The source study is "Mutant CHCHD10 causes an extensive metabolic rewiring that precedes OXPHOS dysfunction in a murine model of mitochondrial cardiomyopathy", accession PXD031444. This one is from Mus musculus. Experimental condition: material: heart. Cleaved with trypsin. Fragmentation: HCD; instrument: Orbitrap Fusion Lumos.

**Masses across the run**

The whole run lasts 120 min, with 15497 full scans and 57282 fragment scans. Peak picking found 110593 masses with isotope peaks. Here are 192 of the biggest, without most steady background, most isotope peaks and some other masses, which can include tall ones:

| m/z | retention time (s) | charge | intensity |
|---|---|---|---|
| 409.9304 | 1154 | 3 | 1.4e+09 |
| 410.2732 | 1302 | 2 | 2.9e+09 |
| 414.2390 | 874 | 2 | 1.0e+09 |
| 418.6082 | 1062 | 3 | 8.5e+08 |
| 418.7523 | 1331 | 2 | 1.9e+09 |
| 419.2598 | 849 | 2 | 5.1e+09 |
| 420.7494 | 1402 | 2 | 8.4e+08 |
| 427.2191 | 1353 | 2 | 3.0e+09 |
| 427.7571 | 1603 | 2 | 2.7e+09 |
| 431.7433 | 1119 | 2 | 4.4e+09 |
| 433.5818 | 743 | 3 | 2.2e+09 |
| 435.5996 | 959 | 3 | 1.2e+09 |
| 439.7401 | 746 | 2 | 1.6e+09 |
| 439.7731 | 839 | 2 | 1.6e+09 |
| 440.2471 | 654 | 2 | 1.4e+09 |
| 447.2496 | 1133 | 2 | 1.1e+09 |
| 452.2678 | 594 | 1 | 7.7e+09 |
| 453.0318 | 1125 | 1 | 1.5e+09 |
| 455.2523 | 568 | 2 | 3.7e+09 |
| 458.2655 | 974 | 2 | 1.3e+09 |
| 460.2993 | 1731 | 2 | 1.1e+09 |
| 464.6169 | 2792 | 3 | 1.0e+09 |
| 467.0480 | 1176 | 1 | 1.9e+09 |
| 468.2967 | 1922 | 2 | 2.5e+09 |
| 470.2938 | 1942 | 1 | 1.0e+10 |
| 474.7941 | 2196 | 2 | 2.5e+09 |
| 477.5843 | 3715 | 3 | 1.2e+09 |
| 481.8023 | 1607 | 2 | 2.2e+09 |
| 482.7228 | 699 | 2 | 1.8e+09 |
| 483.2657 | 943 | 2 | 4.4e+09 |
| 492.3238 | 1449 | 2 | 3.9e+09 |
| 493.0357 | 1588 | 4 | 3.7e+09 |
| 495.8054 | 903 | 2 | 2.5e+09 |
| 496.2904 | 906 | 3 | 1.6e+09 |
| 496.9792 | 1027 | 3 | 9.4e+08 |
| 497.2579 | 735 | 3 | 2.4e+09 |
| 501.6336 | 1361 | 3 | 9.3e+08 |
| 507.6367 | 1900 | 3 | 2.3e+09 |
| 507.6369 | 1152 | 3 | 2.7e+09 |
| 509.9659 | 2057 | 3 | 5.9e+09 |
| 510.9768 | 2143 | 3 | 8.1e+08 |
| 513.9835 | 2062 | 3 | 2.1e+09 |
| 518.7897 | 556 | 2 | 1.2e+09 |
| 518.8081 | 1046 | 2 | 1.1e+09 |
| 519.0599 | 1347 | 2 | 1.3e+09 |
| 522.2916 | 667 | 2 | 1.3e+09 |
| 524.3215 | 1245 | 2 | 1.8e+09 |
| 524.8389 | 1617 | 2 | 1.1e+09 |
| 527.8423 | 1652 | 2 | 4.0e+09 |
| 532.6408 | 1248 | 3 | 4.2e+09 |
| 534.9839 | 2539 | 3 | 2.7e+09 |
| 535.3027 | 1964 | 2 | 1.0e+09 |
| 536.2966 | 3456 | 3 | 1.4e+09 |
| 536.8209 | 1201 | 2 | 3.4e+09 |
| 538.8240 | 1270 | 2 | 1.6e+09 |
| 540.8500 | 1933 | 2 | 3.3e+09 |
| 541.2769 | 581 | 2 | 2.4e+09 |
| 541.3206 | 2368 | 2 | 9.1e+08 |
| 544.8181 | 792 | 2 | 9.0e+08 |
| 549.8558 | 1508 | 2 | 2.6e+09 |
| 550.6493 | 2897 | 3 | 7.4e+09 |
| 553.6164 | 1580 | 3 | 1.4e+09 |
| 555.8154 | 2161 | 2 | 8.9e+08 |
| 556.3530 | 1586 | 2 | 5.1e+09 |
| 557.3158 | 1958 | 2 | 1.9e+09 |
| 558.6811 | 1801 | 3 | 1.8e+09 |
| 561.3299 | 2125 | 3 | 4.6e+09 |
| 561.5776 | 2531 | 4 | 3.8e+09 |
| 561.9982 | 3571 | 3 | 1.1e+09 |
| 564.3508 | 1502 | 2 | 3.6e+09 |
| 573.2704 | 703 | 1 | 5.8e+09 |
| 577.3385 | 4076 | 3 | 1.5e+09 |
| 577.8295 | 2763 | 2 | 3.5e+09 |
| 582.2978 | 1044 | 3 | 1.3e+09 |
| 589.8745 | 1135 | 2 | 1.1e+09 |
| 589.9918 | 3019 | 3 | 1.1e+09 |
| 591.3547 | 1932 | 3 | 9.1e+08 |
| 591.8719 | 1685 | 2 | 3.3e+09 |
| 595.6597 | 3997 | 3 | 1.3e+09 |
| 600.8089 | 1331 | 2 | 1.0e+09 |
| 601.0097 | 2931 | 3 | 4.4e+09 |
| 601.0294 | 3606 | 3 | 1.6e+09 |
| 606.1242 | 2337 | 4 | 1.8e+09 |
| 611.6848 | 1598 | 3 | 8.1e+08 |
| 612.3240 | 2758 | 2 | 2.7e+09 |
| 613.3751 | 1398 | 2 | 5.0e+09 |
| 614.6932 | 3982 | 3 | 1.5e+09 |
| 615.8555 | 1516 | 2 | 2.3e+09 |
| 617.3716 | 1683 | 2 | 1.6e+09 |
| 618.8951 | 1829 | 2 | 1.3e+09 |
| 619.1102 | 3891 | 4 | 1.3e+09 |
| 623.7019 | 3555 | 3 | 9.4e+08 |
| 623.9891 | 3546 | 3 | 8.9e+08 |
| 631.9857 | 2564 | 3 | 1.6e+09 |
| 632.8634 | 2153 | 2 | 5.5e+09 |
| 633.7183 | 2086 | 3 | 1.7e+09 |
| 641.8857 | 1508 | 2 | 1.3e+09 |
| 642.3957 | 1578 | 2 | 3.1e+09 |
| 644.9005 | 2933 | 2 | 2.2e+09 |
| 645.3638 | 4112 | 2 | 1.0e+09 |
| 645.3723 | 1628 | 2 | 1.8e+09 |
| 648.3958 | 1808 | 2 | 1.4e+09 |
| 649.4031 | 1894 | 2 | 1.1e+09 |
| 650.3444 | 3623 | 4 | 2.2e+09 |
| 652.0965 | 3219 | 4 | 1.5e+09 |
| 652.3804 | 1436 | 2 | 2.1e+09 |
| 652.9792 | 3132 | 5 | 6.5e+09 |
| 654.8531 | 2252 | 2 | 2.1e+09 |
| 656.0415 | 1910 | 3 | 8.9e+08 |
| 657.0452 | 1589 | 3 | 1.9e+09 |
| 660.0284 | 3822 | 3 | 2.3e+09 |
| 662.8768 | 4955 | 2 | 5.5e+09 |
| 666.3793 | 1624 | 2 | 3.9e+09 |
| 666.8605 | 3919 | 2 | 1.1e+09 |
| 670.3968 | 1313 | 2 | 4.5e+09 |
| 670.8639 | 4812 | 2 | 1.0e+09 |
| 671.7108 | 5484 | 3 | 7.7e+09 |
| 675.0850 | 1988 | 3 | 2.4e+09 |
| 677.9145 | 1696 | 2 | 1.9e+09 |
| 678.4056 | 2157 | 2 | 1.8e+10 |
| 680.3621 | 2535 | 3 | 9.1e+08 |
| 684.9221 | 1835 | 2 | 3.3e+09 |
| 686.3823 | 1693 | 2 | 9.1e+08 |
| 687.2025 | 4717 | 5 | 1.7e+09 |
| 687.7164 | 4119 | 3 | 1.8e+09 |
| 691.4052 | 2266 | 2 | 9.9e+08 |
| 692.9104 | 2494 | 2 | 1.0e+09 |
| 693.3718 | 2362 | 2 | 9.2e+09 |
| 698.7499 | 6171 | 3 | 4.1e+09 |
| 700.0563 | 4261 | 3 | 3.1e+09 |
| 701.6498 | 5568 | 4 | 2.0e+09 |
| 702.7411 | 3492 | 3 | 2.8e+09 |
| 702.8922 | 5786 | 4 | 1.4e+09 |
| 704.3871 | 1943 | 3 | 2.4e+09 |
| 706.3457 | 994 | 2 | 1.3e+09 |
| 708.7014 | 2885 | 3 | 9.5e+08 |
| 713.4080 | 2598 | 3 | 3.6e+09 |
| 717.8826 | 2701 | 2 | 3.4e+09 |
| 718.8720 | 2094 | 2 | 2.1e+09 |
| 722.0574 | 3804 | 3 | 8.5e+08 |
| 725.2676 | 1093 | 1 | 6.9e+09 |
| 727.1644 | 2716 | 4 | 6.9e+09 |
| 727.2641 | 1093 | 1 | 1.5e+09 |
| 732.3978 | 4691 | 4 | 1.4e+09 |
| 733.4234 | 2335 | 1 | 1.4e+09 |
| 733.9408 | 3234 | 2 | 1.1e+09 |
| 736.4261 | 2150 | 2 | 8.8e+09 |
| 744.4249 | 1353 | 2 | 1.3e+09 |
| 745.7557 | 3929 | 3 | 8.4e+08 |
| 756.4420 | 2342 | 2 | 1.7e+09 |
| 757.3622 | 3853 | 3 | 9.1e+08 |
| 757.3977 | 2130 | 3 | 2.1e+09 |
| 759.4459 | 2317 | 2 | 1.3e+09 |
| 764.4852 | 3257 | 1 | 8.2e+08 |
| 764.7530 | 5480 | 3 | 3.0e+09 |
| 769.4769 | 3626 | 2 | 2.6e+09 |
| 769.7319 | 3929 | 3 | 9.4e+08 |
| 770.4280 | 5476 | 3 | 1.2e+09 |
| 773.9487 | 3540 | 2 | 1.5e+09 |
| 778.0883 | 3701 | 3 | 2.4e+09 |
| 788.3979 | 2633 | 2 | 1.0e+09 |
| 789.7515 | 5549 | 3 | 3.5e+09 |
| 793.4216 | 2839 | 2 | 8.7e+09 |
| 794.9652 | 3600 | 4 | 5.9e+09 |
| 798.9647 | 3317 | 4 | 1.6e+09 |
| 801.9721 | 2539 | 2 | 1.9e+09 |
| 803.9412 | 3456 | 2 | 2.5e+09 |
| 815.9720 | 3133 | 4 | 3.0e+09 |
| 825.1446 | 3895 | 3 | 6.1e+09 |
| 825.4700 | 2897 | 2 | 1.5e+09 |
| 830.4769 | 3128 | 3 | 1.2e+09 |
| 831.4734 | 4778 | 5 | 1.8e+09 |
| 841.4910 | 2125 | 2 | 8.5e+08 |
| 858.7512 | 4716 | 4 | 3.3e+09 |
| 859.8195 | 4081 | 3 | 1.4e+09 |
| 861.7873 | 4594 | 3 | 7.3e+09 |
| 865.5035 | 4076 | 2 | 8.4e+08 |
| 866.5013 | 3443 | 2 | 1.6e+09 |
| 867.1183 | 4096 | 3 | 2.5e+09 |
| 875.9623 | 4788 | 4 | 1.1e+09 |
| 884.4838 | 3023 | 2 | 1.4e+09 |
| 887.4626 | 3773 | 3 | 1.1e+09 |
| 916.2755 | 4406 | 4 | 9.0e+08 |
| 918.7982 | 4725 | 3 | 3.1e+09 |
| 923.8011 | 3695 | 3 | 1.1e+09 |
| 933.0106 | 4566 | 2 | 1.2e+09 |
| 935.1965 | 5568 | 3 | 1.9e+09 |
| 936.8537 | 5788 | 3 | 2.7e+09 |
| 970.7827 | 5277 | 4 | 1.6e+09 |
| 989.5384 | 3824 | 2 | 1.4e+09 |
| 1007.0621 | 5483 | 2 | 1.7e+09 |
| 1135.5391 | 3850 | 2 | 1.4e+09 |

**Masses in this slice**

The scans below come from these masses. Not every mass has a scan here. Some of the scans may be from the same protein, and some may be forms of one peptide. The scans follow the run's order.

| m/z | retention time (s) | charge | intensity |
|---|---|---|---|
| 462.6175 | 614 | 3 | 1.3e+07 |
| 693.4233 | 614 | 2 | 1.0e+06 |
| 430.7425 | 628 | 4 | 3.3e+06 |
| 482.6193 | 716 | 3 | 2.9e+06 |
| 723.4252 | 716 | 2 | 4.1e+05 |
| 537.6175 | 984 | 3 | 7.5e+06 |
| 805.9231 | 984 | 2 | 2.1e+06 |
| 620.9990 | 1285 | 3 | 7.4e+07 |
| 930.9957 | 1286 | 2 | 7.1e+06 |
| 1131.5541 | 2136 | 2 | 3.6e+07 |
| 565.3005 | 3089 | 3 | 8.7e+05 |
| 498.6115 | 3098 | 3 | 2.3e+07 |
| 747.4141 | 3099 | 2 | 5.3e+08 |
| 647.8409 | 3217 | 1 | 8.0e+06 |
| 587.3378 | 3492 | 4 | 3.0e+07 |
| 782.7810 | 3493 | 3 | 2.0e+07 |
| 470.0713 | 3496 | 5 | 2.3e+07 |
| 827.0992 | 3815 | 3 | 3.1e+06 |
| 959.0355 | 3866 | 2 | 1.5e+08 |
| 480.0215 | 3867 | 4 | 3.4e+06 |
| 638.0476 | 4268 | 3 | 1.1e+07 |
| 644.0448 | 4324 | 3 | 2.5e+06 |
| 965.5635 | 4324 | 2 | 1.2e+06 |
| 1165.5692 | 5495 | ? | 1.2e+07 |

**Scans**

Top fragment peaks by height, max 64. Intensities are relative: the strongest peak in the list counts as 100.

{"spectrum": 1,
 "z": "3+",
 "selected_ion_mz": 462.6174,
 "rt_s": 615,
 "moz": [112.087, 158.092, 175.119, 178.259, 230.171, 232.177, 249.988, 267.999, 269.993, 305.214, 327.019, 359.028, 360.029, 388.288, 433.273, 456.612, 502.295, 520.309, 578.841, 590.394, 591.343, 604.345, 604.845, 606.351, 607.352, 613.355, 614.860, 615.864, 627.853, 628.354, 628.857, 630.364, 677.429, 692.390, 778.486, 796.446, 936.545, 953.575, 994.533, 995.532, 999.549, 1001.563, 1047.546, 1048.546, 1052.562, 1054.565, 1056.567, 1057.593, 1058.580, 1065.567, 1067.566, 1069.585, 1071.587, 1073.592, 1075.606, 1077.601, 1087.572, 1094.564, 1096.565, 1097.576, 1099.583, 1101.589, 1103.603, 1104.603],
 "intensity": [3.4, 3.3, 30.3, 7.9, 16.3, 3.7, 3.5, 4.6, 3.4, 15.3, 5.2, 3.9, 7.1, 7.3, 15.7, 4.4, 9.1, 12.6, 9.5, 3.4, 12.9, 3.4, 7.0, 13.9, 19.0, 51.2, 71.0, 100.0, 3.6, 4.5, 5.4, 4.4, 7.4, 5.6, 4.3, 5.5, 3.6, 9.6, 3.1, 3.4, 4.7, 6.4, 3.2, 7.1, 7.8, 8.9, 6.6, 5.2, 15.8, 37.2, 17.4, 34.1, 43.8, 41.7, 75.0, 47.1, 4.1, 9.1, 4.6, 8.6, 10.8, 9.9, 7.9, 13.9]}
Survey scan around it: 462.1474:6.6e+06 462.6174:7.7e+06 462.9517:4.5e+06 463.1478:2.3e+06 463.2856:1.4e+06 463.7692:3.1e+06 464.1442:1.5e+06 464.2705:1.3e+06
Fragment matches: {"y1": 175.119, "y6": 953.575, "b1": 433.273, "b2": 520.309, "b3": 591.343, "b4": 692.390, "y1-NH3": 158.092, "y2-NH3": 590.394, "y3-NH3": 677.429, "y6-NH3": 936.545, "b2-H2O": 502.295, "parent-H2O+++": 456.612, "immonium R-NH3": 112.087, "whole tag": 305.214}
Sequences that fit:
- (tmtpro)-QSATSK(tmtpro)R (prob. 90%)

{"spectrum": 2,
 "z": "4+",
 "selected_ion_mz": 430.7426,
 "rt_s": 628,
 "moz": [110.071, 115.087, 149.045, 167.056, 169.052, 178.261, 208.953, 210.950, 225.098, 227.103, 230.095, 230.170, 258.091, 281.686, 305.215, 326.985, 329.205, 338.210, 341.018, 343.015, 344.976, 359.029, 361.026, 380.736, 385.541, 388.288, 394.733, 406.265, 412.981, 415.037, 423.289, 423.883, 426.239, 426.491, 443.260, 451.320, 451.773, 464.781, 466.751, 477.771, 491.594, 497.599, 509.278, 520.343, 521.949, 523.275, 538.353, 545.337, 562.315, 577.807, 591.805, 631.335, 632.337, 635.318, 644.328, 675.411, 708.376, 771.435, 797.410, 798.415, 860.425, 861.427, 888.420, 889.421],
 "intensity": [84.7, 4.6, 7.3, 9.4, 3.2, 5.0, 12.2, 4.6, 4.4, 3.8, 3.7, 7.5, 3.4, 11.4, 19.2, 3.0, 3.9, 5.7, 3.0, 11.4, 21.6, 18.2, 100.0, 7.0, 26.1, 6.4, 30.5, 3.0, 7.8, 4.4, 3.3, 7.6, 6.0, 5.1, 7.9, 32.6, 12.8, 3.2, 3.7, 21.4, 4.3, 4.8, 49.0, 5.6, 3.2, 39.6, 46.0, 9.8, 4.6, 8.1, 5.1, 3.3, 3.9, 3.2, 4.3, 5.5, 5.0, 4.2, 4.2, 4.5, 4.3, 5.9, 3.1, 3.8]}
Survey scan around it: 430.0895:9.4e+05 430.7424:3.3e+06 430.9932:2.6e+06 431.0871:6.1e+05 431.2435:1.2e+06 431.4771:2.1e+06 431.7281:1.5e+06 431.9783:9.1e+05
Fragment matches: {"y1": 451.320, "y2": 538.353, "y3": 675.411, "y3++": 338.210, "y5++": 466.751, "b1": 406.265, "b2++": 281.686, "b4++": 394.733, "b5++": 443.260, "b6++": 523.275, "b7++": 591.805, "b8++": 635.318, "b8+++": 423.883, "y2-H2O": 520.343, "y3-H2O++": 329.205, "b2-NH3": 545.337, "b4-NH3": 771.435, "parent-H2O++++": 426.239, "int. HS": 225.098, "int. PE": 227.103, "int. PC(cam)-CO": 230.095, "int. PC(cam)": 258.091, "immonium H": 110.071, "whole tag": 305.215, "parent-H2O++++ M+1": 426.491}
Sequences that fit:
- (tmtpro)-TRPEPC(cam)HSK(tmtpro) (prob. 99%)

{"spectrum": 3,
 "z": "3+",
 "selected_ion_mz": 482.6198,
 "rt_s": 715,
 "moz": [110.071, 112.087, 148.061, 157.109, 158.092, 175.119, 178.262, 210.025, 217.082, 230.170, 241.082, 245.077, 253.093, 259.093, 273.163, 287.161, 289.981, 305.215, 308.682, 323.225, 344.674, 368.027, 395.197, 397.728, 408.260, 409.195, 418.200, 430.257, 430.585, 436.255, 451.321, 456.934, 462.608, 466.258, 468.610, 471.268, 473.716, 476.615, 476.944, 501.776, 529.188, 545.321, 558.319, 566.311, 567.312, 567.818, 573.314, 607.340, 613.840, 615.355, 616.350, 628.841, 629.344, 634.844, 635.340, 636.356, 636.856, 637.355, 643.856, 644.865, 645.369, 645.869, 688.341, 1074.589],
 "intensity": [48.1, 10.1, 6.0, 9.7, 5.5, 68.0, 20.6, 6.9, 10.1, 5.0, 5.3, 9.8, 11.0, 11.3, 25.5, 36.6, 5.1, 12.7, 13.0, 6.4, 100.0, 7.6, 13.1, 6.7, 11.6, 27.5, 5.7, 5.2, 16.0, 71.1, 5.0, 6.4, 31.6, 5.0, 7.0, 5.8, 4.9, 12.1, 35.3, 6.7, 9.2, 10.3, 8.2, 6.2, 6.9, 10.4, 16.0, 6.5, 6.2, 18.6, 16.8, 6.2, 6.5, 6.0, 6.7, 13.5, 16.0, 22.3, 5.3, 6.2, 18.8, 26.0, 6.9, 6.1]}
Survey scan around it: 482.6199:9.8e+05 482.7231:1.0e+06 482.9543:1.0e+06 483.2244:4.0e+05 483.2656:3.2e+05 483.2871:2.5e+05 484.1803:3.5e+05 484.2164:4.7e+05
Fragment matches: {"y1": 175.119, "b4++": 397.728, "b5++": 466.258, "b6++": 501.776, "b7++": 558.319, "y1-H2O": 157.109, "y1-NH3": 158.092, "parent-H2O+++": 476.615, "parent-NH3+++": 476.944, "immonium H": 110.071, "immonium R-NH3": 112.087, "whole tag": 305.215}
Sequences that fit:
- (tmtpro)-FRGEHALRR (prob. 99%)

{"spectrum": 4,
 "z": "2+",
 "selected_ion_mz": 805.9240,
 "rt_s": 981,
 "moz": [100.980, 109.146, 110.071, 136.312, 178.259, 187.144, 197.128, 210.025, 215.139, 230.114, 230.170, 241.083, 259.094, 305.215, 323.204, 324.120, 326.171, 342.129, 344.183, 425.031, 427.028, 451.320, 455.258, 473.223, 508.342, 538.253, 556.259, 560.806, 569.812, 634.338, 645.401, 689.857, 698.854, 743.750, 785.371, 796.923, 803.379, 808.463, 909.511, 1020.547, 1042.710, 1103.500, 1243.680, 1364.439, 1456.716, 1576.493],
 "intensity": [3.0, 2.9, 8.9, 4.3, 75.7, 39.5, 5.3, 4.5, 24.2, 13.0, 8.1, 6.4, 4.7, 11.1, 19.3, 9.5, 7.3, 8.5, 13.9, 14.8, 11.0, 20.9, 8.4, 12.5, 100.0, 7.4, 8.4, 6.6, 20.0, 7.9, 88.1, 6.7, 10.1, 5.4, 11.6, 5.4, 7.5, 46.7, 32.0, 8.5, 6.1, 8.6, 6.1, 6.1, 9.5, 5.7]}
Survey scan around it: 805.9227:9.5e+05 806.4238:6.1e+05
Fragment matches: {"y1": 451.320, "y2": 508.342, "y3": 645.401, "y4": 808.463, "y5": 909.511, "y5++": 455.258, "y7++": 569.812, "y8++": 634.338, "y9++": 698.854, "b2": 215.139, "b3": 344.183, "b4": 473.223, "b7": 803.379, "b9": 1103.500, "y6-NH3": 1020.547, "y7-H2O++": 560.806, "b2-H2O": 197.128, "b3-H2O": 326.171, "b5-H2O": 556.259, "b7-H2O": 785.371, "a2": 187.144, "parent-H2O++": 796.923, "int. TQ": 230.114, "int. EE-H2O": 241.083, "int. EE": 259.094, "immonium H": 110.071, "whole tag": 305.215}
Sequences that fit:
- TLEETQTYHGK(tmtpro) (prob. 99%)

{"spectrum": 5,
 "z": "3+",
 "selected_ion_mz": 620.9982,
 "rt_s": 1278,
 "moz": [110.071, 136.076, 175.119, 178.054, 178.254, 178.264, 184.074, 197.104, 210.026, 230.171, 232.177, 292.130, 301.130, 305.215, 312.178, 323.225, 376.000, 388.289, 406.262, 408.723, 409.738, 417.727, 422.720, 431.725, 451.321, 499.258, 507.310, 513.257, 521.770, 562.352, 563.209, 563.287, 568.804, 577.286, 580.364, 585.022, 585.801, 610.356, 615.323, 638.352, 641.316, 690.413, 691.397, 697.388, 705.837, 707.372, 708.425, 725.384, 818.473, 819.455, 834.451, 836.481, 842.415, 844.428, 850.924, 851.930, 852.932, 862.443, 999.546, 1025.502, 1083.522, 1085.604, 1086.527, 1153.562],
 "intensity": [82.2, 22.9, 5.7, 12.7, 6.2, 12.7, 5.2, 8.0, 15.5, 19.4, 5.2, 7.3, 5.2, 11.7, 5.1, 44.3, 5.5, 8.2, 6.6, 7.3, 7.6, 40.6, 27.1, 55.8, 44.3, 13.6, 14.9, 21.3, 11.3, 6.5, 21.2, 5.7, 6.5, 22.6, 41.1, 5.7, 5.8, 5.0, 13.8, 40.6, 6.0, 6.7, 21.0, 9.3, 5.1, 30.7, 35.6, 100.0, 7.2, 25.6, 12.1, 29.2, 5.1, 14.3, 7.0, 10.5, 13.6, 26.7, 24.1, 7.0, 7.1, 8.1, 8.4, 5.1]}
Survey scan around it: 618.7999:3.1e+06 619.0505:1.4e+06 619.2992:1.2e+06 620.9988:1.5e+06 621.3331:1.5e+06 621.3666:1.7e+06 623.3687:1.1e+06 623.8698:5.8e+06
Fragment matches: {"y1": 451.321, "y2": 580.364, "y3": 708.425, "y4": 836.481, "y5": 999.546, "y6++": 568.804, "b1": 406.262, "b2": 507.310, "b3": 638.352, "b4": 725.384, "b5": 862.443, "b5++": 431.725, "b6": 1025.502, "b6++": 513.257, "b7": 1153.562, "b7++": 577.286, "b8++": 641.316, "b9++": 705.837, "y2-H2O": 562.352, "y3-H2O": 690.413, "y3-NH3": 691.397, "y4-H2O": 818.473, "y4-NH3": 819.455, "y4-H2O++": 409.738, "b4-H2O": 707.372, "b5-H2O": 844.428, "b5-H2O++": 422.720, "a3": 610.356, "a4": 697.388, "a5": 834.451, "parent-NH3+++": 615.323, "int. YQ": 292.130, "int. HY": 301.130, "immonium H": 110.071, "immonium Y": 136.076, "whole tag": 305.215}
Sequences that fit:
- (tmtpro)-TTMSHYQQEK(tmtpro) (prob. 99%)

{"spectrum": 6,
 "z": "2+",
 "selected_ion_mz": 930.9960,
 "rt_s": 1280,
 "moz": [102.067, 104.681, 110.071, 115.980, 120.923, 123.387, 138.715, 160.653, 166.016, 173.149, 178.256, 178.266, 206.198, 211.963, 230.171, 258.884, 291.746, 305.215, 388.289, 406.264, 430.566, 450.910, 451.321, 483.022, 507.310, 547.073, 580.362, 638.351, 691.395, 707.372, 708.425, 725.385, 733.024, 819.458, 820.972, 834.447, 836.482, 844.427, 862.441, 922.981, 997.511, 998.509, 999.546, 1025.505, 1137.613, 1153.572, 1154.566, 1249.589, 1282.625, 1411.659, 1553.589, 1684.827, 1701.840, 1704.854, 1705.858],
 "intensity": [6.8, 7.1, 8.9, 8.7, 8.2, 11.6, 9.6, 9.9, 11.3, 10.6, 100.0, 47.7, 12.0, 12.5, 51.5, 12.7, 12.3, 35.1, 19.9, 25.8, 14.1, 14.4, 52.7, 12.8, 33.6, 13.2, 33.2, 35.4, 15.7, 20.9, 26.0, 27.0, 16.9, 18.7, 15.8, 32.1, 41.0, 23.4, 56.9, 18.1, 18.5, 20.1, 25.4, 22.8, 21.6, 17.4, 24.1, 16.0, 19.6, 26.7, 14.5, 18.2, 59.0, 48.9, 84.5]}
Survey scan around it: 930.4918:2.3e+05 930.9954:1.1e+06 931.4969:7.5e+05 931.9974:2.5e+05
The same neutral mass as scan 5, at another charge and at about the same time. Recurring here: scan 5's b5, b6, b7, y1, y2, y3, y4 and y5.
Fragment matches: {"y1": 451.321, "y2": 580.362, "y3": 708.425, "y4": 836.482, "y5": 999.546, "b1": 406.264, "b2": 507.310, "b3": 638.351, "b4": 725.385, "b5": 862.441, "b6": 1025.505, "b7": 1153.572, "y3-NH3": 691.395, "y4-NH3": 819.458, "b4-H2O": 707.372, "b5-H2O": 844.427, "a5": 834.447, "a6": 997.511, "immonium H": 110.071, "whole tag": 305.215, "a6 M+1": 998.509, "b7 M+1": 1154.566}
Sequences that fit:
- (tmtpro)-TTMSHYQQEK(tmtpro) (prob. 99%)

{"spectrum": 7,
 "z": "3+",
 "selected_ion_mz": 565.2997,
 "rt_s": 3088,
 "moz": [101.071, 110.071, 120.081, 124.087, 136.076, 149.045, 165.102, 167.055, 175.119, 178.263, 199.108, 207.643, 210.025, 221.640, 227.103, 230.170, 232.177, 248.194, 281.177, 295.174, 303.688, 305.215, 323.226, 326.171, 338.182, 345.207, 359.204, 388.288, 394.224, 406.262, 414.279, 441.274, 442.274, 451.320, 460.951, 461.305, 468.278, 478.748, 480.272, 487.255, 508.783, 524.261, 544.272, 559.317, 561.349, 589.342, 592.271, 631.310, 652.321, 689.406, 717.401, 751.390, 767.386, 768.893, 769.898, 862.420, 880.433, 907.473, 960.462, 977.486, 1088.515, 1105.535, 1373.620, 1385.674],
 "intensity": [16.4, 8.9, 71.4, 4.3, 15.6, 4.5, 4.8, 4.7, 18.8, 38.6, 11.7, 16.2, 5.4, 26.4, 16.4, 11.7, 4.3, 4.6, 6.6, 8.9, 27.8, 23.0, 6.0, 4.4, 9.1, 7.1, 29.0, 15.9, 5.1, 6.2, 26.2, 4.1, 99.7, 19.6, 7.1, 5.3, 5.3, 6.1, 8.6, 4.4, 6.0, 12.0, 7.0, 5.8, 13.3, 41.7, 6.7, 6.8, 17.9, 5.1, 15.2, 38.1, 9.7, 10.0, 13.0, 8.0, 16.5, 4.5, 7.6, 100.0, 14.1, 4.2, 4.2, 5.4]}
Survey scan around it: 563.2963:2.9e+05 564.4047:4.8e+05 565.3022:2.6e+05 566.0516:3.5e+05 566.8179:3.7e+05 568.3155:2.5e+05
Fragment matches: {"y1": 175.119, "y2": 338.182, "y3": 524.261, "y4": 652.321, "y5": 751.390, "y6": 880.433, "y7": 977.486, "y8": 1105.535, "b1": 442.274, "b1++": 221.640, "b2": 589.342, "b2++": 295.174, "b3": 717.401, "b3++": 359.204, "y6-H2O": 862.420, "y7-NH3": 960.462, "y8-NH3": 1088.515, "y8-H2O++": 544.272, "a1": 414.279, "a2": 561.349, "a3": 689.406, "int. PE-CO": 199.108, "int. PE": 227.103, "int. PEV": 326.171, "immonium Q": 101.071, "immonium H": 110.071, "immonium F": 120.081, "immonium Y": 136.076, "whole tag": 305.215}
Sequences that fit:
- (tmtpro)-HFQPEVQWYR (prob. 99%)

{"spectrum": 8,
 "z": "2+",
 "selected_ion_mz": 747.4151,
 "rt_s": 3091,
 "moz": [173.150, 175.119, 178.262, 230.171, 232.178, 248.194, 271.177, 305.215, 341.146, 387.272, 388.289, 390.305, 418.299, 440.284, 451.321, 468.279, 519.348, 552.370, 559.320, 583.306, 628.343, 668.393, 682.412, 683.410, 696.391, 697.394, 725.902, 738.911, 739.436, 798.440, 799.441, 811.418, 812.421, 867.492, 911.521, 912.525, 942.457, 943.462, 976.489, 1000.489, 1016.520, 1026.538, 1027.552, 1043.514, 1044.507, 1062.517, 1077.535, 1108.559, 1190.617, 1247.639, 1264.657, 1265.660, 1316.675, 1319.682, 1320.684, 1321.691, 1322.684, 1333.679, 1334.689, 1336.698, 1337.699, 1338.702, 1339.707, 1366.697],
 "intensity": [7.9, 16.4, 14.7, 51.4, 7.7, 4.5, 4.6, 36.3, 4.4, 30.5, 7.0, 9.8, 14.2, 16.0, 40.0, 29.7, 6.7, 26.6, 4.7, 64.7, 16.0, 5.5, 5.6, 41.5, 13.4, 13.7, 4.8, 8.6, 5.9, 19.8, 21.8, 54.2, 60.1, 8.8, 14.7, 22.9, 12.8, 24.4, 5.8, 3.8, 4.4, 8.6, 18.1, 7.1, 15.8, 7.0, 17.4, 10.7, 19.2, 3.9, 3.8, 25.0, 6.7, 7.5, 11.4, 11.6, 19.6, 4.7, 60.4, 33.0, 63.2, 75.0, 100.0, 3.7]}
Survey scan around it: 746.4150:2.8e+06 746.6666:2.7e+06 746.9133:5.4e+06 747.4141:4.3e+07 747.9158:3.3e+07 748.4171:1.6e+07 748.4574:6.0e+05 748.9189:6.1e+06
Fragment matches: {"y1": 451.321, "y2": 552.370, "y3": 683.410, "y4": 798.440, "y5": 911.521, "b1": 468.279, "b2": 583.306, "b3": 696.391, "b4": 811.418, "b5": 942.457, "b6": 1043.514, "a1": 440.284, "a3": 668.393, "whole tag": 305.215}
Sequences that fit:
- (tmtpro)-YDIDMTK(tmtpro) (prob. 99%)

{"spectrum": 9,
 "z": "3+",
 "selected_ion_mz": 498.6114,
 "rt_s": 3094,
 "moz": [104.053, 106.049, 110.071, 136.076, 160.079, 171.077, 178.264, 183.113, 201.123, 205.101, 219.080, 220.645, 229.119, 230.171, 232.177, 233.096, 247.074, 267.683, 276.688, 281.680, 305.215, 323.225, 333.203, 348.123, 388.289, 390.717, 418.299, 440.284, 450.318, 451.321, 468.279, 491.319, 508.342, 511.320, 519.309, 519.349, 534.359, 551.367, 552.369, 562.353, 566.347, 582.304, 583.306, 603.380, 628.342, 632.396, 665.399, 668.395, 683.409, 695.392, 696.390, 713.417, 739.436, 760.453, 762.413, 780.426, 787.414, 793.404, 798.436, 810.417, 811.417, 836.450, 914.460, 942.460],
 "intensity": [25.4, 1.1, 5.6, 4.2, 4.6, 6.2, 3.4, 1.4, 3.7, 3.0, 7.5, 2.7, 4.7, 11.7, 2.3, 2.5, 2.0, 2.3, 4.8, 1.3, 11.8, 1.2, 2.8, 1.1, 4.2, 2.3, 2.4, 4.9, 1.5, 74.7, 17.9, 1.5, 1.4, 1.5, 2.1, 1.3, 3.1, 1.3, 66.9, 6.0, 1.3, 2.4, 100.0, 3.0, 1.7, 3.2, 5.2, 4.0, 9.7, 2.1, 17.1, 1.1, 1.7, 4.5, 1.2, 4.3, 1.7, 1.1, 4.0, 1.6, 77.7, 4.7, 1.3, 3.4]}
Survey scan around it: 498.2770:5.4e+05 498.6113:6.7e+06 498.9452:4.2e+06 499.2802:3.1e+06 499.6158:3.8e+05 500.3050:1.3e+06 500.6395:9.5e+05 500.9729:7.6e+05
Same neutral mass as scan 8, at another charge and at about the same time. Shared peaks include scan 8's b2, b3, b4, b5, y1, y2, y3 and y4.
Fragment matches: {"y1": 451.321, "y2": 552.369, "y2++": 276.688, "y3": 683.409, "y4": 798.436, "b1": 468.279, "b2": 583.306, "b3": 696.390, "b4": 811.417, "b5": 942.460, "y2-H2O": 534.359, "y2-H2O++": 267.683, "y3-H2O": 665.399, "y3-H2O++": 333.203, "y4-H2O": 780.426, "y4-H2O++": 390.717, "b4-H2O": 793.404, "a1": 440.284, "a3": 668.395, "a5": 914.460, "int. DI-CO": 201.123, "int. MT-CO": 205.101, "int. DM-CO": 219.080, "int. DI": 229.119, "int. MT": 233.096, "int. DM": 247.074, "int. DMT": 348.123, "immonium M": 104.053, "immonium Y": 136.076, "whole tag": 305.215}
Sequences that fit:
- (tmtpro)-YDIDMTK(tmtpro) (prob. 99%)

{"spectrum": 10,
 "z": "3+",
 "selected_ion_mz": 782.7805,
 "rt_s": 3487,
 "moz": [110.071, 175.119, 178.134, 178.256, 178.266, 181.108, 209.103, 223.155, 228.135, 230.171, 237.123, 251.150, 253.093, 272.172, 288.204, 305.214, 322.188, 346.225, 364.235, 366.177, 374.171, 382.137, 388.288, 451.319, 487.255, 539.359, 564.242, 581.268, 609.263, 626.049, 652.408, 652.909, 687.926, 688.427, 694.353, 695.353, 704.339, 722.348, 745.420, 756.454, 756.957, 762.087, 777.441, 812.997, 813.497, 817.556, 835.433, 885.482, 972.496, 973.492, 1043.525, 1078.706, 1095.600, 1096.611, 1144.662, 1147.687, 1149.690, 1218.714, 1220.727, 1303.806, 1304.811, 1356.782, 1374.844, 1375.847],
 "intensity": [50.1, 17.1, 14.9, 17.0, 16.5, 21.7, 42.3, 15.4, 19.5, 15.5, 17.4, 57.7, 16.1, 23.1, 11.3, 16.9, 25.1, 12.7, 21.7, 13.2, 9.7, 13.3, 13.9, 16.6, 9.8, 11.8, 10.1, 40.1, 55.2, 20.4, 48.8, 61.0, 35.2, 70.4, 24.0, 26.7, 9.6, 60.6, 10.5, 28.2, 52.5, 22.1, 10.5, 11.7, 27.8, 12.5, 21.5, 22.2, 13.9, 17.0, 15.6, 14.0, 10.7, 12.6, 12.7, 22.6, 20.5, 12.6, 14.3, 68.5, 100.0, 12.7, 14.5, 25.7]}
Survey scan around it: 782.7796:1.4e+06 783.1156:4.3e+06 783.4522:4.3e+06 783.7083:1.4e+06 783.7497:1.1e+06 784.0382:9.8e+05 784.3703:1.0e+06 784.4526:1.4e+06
Fragment matches: {"y1": 175.119, "y2": 272.172, "y4": 817.556, "y6++": 539.359, "y8": 1303.806, "y8++": 652.408, "y9": 1374.844, "y9++": 687.926, "y10++": 756.454, "y11++": 812.997, "b2": 228.135, "b5": 609.263, "b6": 722.348, "b7": 835.433, "b8": 972.496, "b9": 1043.525, "b6-H2O": 704.339, "a5": 581.268, "a6": 694.353, "int. LHA": 322.188, "int. HLL": 364.235, "int. DHL": 366.177, "int. PEF": 374.171, "int. EDH": 382.137, "int. PEFI": 487.255, "immonium H": 110.071, "whole tag": 305.214, "y8++ M+1": 652.909, "b8 M+1": 973.492, "y8 M+1": 1304.811}
Sequences that fit:
- LNEDHLLHAPEFIIK(tmtpro)PR (prob. 99%)

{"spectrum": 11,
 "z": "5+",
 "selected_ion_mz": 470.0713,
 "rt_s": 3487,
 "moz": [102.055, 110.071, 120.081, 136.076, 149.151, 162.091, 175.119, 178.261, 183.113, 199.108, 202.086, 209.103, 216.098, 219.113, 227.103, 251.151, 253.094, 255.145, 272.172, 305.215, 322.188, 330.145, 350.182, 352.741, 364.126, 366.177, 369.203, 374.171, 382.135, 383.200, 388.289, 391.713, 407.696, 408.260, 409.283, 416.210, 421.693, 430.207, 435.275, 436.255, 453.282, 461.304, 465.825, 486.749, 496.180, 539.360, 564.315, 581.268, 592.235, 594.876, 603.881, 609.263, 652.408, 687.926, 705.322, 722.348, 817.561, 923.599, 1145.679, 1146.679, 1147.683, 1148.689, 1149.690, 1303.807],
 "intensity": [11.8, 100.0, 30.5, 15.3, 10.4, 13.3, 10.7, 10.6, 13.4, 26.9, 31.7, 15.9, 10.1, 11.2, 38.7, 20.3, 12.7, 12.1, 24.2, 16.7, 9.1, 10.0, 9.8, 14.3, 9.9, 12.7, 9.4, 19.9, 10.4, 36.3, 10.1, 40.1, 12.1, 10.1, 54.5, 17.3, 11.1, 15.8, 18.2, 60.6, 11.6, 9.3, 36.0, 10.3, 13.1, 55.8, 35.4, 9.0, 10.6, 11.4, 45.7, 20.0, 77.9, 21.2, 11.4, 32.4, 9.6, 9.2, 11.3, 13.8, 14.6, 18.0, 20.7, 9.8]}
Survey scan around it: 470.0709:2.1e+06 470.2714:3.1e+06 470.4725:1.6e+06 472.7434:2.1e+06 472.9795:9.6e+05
The same neutral mass as scan 10, in a different charge state and at about the same time. The peaks in common include that scan's b6, y1, y2, y4, y6++, y8, y8++ and y9++.
Fragment matches: {"y1": 175.119, "y2": 272.172, "y3++": 352.741, "y4": 817.561, "y4++": 409.283, "y5++": 465.825, "y6++": 539.360, "y7++": 603.881, "y8": 1303.807, "y8++": 652.408, "y8+++": 435.275, "y9++": 687.926, "b5": 609.263, "b6": 722.348, "b8++": 486.749, "y2-NH3": 255.145, "y7-H2O++": 594.876, "b5-NH3": 592.235, "b6-NH3": 705.322, "a5": 581.268, "int. PE-CO": 199.108, "int. HA": 209.103, "int. PE": 227.103, "int. HL": 251.151, "int. DH": 253.094, "int. LHA": 322.188, "int. EDH-H2O": 364.126, "int. DHL": 366.177, "int. PEF": 374.171, "int. EDH": 382.135, "int. NEDH": 496.180, "immonium E": 102.055, "immonium H": 110.071, "immonium F": 120.081, "whole tag": 305.215}
Sequences that fit:
- LNEDHLLHAPEFIIK(tmtpro)PR (prob. 99%)

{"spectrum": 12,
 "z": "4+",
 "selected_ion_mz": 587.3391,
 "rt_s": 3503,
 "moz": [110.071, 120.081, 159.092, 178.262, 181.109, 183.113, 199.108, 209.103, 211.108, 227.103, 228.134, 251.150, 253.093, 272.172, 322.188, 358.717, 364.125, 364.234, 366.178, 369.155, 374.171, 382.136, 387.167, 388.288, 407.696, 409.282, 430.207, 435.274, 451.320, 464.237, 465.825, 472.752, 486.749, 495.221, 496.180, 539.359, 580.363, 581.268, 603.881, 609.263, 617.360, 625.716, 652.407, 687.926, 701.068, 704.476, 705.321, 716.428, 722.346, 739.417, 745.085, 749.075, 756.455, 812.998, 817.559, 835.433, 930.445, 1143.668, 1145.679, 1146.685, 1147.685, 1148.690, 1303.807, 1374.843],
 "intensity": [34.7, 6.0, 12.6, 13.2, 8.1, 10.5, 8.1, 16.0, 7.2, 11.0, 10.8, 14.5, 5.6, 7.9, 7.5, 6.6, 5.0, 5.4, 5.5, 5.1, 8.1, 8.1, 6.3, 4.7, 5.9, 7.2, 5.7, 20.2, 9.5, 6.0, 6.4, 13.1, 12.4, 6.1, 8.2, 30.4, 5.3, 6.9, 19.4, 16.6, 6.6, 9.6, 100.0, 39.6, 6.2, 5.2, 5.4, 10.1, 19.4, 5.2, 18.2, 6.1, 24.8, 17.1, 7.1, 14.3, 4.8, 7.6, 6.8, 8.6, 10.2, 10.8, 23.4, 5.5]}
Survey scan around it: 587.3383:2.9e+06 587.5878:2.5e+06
Same neutral mass as scan 11, at another charge and at about the same time. Shared peaks include that scan's y4++, y5++, y6++, y7++, y8, y8++, y8+++ and y9++.
Fragment matches: {"y2": 272.172, "y3": 704.476, "y4": 817.559, "y4++": 409.282, "y5++": 465.825, "y6++": 539.359, "y7++": 603.881, "y8": 1303.807, "y8++": 652.407, "y8+++": 435.274, "y9": 1374.843, "y9++": 687.926, "y10++": 756.455, "y11++": 812.998, "y13+++": 625.716, "y16+++": 745.085, "b2": 228.134, "b5": 609.263, "b6": 722.346, "b7": 835.433, "b8++": 486.749, "b2-NH3": 211.108, "b6-NH3": 705.321, "a5": 581.268, "int. HA-CO": 181.109, "int. PE-CO": 199.108, "int. HA": 209.103, "int. PE": 227.103, "int. HL": 251.150, "int. DH": 253.093, "int. LHA": 322.188, "int. EDH-H2O": 364.125, "int. HLL": 364.234, "int. DHL": 366.178, "int. PEF": 374.171, "int. EDH": 382.136, "int. EDHL": 495.221, "int. NEDH": 496.180, "immonium H": 110.071, "immonium F": 120.081}
Sequences that fit:
- LNEDHLLHAPEFIIK(tmtpro)PR (prob. 99%)

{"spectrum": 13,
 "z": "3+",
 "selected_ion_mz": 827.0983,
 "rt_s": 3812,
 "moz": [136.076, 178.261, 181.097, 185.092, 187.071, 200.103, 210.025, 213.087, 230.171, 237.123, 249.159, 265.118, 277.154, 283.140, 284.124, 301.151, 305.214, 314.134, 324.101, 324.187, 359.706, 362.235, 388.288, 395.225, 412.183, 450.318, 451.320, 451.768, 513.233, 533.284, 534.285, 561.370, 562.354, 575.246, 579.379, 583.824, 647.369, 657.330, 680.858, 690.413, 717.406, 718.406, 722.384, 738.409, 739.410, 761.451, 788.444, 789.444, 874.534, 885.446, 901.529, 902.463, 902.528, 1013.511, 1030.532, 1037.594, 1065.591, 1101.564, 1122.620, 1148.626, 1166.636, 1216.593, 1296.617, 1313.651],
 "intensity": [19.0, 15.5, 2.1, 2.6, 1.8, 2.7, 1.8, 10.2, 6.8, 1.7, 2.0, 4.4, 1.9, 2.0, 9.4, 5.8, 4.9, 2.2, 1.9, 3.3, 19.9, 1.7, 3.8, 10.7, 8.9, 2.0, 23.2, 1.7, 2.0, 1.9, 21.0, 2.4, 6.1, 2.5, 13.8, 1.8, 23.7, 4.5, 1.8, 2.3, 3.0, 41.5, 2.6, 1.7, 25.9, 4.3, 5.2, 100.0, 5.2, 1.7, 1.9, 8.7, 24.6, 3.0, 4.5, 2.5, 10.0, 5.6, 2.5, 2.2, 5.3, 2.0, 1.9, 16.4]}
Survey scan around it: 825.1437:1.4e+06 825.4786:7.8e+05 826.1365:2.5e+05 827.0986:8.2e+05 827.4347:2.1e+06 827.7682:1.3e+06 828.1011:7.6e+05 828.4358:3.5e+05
Fragment matches: {"y1": 451.320, "y2": 579.379, "y3": 739.410, "y5": 1030.532, "y6": 1101.564, "y7": 1216.593, "y8": 1313.651, "y8++": 657.330, "b1": 362.235, "b3": 534.285, "b4": 647.369, "b5": 718.406, "b6": 789.444, "b7": 902.528, "b8": 1065.591, "b9": 1166.636, "y2-H2O": 561.370, "y2-NH3": 562.354, "y3-NH3": 722.384, "y4-NH3": 885.446, "y5-NH3": 1013.511, "y8-NH3": 1296.617, "b9-H2O": 1148.626, "a5": 690.413, "a6": 761.451, "a7": 874.534, "a8": 1037.594, "int. PD-CO": 185.092, "int. DA": 187.071, "int. AQ": 200.103, "int. PD": 213.087, "int. YT-CO": 237.123, "int. IY-CO": 249.159, "int. YT": 265.118, "int. IY": 277.154, "int. PDA": 284.124, "int. TPD": 314.134, "int. YC(cam)": 324.101, "int. PDAQ": 412.183, "int. PDAQY": 575.246, "immonium Y": 136.076, "whole tag": 305.214}
Sequences that fit:
- (tmtpro)-GGDLAAIYTPDAQYC(cam)QK(tmtpro) (prob. 99%)

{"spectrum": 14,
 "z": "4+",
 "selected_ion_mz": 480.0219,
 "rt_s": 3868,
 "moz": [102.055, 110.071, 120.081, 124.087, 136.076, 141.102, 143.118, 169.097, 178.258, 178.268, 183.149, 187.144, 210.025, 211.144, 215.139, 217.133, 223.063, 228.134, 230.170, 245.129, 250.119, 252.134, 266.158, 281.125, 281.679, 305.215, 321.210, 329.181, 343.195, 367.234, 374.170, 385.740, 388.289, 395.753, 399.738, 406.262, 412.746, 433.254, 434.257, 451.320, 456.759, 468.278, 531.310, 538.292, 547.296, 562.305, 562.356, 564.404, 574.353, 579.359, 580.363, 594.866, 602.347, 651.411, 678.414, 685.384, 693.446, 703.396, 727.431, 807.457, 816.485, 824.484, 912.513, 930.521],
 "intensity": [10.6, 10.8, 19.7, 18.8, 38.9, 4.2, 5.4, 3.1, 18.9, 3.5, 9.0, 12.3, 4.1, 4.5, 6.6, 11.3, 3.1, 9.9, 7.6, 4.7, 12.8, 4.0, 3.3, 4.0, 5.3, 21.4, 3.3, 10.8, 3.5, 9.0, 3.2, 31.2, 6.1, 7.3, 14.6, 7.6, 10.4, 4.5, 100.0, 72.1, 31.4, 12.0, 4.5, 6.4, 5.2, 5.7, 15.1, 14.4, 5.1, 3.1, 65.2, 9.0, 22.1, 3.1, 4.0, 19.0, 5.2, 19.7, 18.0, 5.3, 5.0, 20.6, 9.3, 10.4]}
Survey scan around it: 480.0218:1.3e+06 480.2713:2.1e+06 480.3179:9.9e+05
Fragment matches: {"y1": 451.320, "y2": 580.363, "y3": 727.431, "y4": 824.484, "y4++": 412.746, "b1": 434.257, "b2": 531.310, "b3": 602.347, "b4": 703.396, "b5": 816.485, "b6": 930.521, "y2-H2O": 562.356, "y2-H2O++": 281.679, "y4-NH3": 807.457, "b4-H2O": 685.384, "b6-H2O": 912.513, "a1": 406.262, "a3": 574.353, "int. PA-CO": 141.102, "int. PA": 169.097, "int. TI-CO": 187.144, "int. TI": 215.139, "int. PF-CO": 217.133, "int. IN": 228.134, "int. PF": 245.129, "int. TIN": 329.181, "int. PFE": 374.170, "immonium E": 102.055, "immonium F": 120.081, "immonium Y": 136.076, "whole tag": 305.215}
Sequences that fit:
- (tmtpro)-EPATINYPFEK(tmtpro) (prob. 99%)

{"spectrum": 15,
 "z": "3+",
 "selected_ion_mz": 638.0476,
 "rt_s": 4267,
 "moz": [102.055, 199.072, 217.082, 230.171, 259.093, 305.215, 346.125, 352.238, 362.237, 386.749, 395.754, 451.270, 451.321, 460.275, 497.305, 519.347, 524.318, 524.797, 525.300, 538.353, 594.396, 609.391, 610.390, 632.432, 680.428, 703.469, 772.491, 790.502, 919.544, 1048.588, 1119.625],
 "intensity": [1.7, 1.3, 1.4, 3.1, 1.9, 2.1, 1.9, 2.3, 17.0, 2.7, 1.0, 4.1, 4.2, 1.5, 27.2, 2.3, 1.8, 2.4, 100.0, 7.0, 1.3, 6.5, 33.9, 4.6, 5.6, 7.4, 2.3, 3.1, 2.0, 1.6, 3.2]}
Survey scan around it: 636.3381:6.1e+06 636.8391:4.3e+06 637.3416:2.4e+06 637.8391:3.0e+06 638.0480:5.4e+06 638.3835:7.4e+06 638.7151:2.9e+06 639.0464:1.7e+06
Fragment matches: {"y1": 451.321, "y2": 538.353, "y3": 609.391, "y4": 680.428, "y7++": 497.305, "b2": 519.347, "b3": 632.432, "b4": 703.469, "b5": 790.502, "b6": 919.544, "b7": 1048.588, "b8": 1119.625, "b5-H2O": 772.491, "int. SEE": 346.125, "immonium E": 102.055, "whole tag": 305.215}
Sequences that fit:
- (tmtpro)-TLLASEEAIAASK(tmtpro) (prob. 99%)

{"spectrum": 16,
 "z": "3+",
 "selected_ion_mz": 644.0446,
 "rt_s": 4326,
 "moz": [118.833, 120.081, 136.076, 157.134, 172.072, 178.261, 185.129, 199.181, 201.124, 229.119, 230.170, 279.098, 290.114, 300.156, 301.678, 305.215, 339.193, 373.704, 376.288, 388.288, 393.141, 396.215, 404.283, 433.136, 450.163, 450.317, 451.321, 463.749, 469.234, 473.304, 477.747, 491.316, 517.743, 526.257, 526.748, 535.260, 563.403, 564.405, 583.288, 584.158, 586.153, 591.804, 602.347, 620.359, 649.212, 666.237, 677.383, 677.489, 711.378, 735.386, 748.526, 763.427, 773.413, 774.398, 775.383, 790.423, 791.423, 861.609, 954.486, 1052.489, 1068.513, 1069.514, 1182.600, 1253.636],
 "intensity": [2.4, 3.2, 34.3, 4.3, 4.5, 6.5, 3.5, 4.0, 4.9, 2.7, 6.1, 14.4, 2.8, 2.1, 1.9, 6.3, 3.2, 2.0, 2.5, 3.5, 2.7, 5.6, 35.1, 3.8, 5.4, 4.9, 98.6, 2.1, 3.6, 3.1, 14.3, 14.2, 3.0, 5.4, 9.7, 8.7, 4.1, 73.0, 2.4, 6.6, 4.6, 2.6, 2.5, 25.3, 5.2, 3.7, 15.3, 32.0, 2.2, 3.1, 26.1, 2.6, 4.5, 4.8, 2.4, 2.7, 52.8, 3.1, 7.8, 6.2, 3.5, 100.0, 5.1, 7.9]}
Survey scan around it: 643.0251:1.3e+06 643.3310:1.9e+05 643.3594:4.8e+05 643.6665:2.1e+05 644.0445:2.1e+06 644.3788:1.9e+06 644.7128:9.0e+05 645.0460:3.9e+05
Fragment matches: {"y1": 451.321, "y2": 564.405, "y3": 677.489, "y4": 748.526, "y5": 861.609, "b1": 404.283, "b2": 491.316, "b3": 620.359, "b4": 677.383, "b5": 791.423, "b6": 954.486, "b7": 1069.514, "b8": 1182.600, "b9": 1253.636, "b2-H2O": 473.304, "b3-H2O": 602.347, "b5-H2O": 773.413, "b5-NH3": 774.398, "b7-NH3": 1052.489, "a1": 376.288, "a5": 763.427, "int. IA-CO": 157.134, "int. GN": 172.072, "int. IA": 185.129, "int. DI-CO": 201.124, "int. DI": 229.119, "int. YD": 279.098, "int. DIA": 300.156, "int. NYD": 393.141, "int. GNYD": 450.163, "immonium Y": 136.076, "whole tag": 305.215}
Sequences that fit:
- (tmtpro)-VSEGNYDIALIK(tmtpro) (prob. 99%)

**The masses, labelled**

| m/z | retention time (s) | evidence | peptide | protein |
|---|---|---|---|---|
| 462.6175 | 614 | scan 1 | (tmtpro)-QSATSK(tmtpro)R | Myom1 |
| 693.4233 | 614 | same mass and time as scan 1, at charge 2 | (tmtpro)-QSATSK(tmtpro)R | Myom1 |
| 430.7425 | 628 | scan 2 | (tmtpro)-TRPEPC(cam)HSK(tmtpro) | Klkb1 |
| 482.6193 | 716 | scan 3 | (tmtpro)-FRGEHALRR | Ndufs8 |
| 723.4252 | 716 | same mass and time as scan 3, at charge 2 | (tmtpro)-FRGEHALRR | Ndufs8 |
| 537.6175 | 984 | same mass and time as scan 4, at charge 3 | TLEETQTYHGK(tmtpro) | Myom1 |
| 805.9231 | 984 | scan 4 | TLEETQTYHGK(tmtpro) | Myom1 |
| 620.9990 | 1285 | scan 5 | (tmtpro)-TTMSHYQQEK(tmtpro) | Myom1 |
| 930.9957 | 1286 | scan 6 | (tmtpro)-TTMSHYQQEK(tmtpro) | Myom1 |
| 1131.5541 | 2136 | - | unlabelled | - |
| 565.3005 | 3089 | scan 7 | (tmtpro)-HFQPEVQWYR | Myom1 |
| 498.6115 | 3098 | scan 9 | (tmtpro)-YDIDMTK(tmtpro) | Ndufs8 |
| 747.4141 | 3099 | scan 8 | (tmtpro)-YDIDMTK(tmtpro) | Ndufs8 |
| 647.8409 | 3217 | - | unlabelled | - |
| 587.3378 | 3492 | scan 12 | LNEDHLLHAPEFIIK(tmtpro)PR | Myom1 |
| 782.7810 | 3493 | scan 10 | LNEDHLLHAPEFIIK(tmtpro)PR | Myom1 |
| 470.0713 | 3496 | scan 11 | LNEDHLLHAPEFIIK(tmtpro)PR | Myom1 |
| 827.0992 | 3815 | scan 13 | (tmtpro)-GGDLAAIYTPDAQYC(cam)QK(tmtpro) | Klkb1 |
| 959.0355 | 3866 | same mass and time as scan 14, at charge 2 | (tmtpro)-EPATINYPFEK(tmtpro) | Ndufs8 |
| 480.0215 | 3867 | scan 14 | (tmtpro)-EPATINYPFEK(tmtpro) | Ndufs8 |
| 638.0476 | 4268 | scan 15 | (tmtpro)-TLLASEEAIAASK(tmtpro) | Myom1 |
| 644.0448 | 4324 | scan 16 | (tmtpro)-VSEGNYDIALIK(tmtpro) | Klkb1 |
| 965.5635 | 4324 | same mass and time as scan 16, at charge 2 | (tmtpro)-VSEGNYDIALIK(tmtpro) | Klkb1 |
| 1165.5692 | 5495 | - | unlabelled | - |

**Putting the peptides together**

- Scans 1, 4, 5, 6, 7, 10, 11, 12 and 15: 6 peptides of Myomesin-1 (Myom1, Q62234). These scans cover residues 24-33, 181-193, 200-206, 238-265 and 416-425 of its 1667 residues.
- Scans 2, 13 and 16: 3 peptides of Plasma kallikrein (Klkb1, P26262). These scans cover residues 33-49, 287-295 and 477-488 of its 638 residues.
- Scans 3, 8, 9 and 14: 3 peptides of NADH dehydrogenase [ubiquinone] iron-sulfur protein 8, mitochondrial (Ndufs8, Q8K3J1). These scans cover residues 80-90, 97-105 and 145-151 of its 212 residues.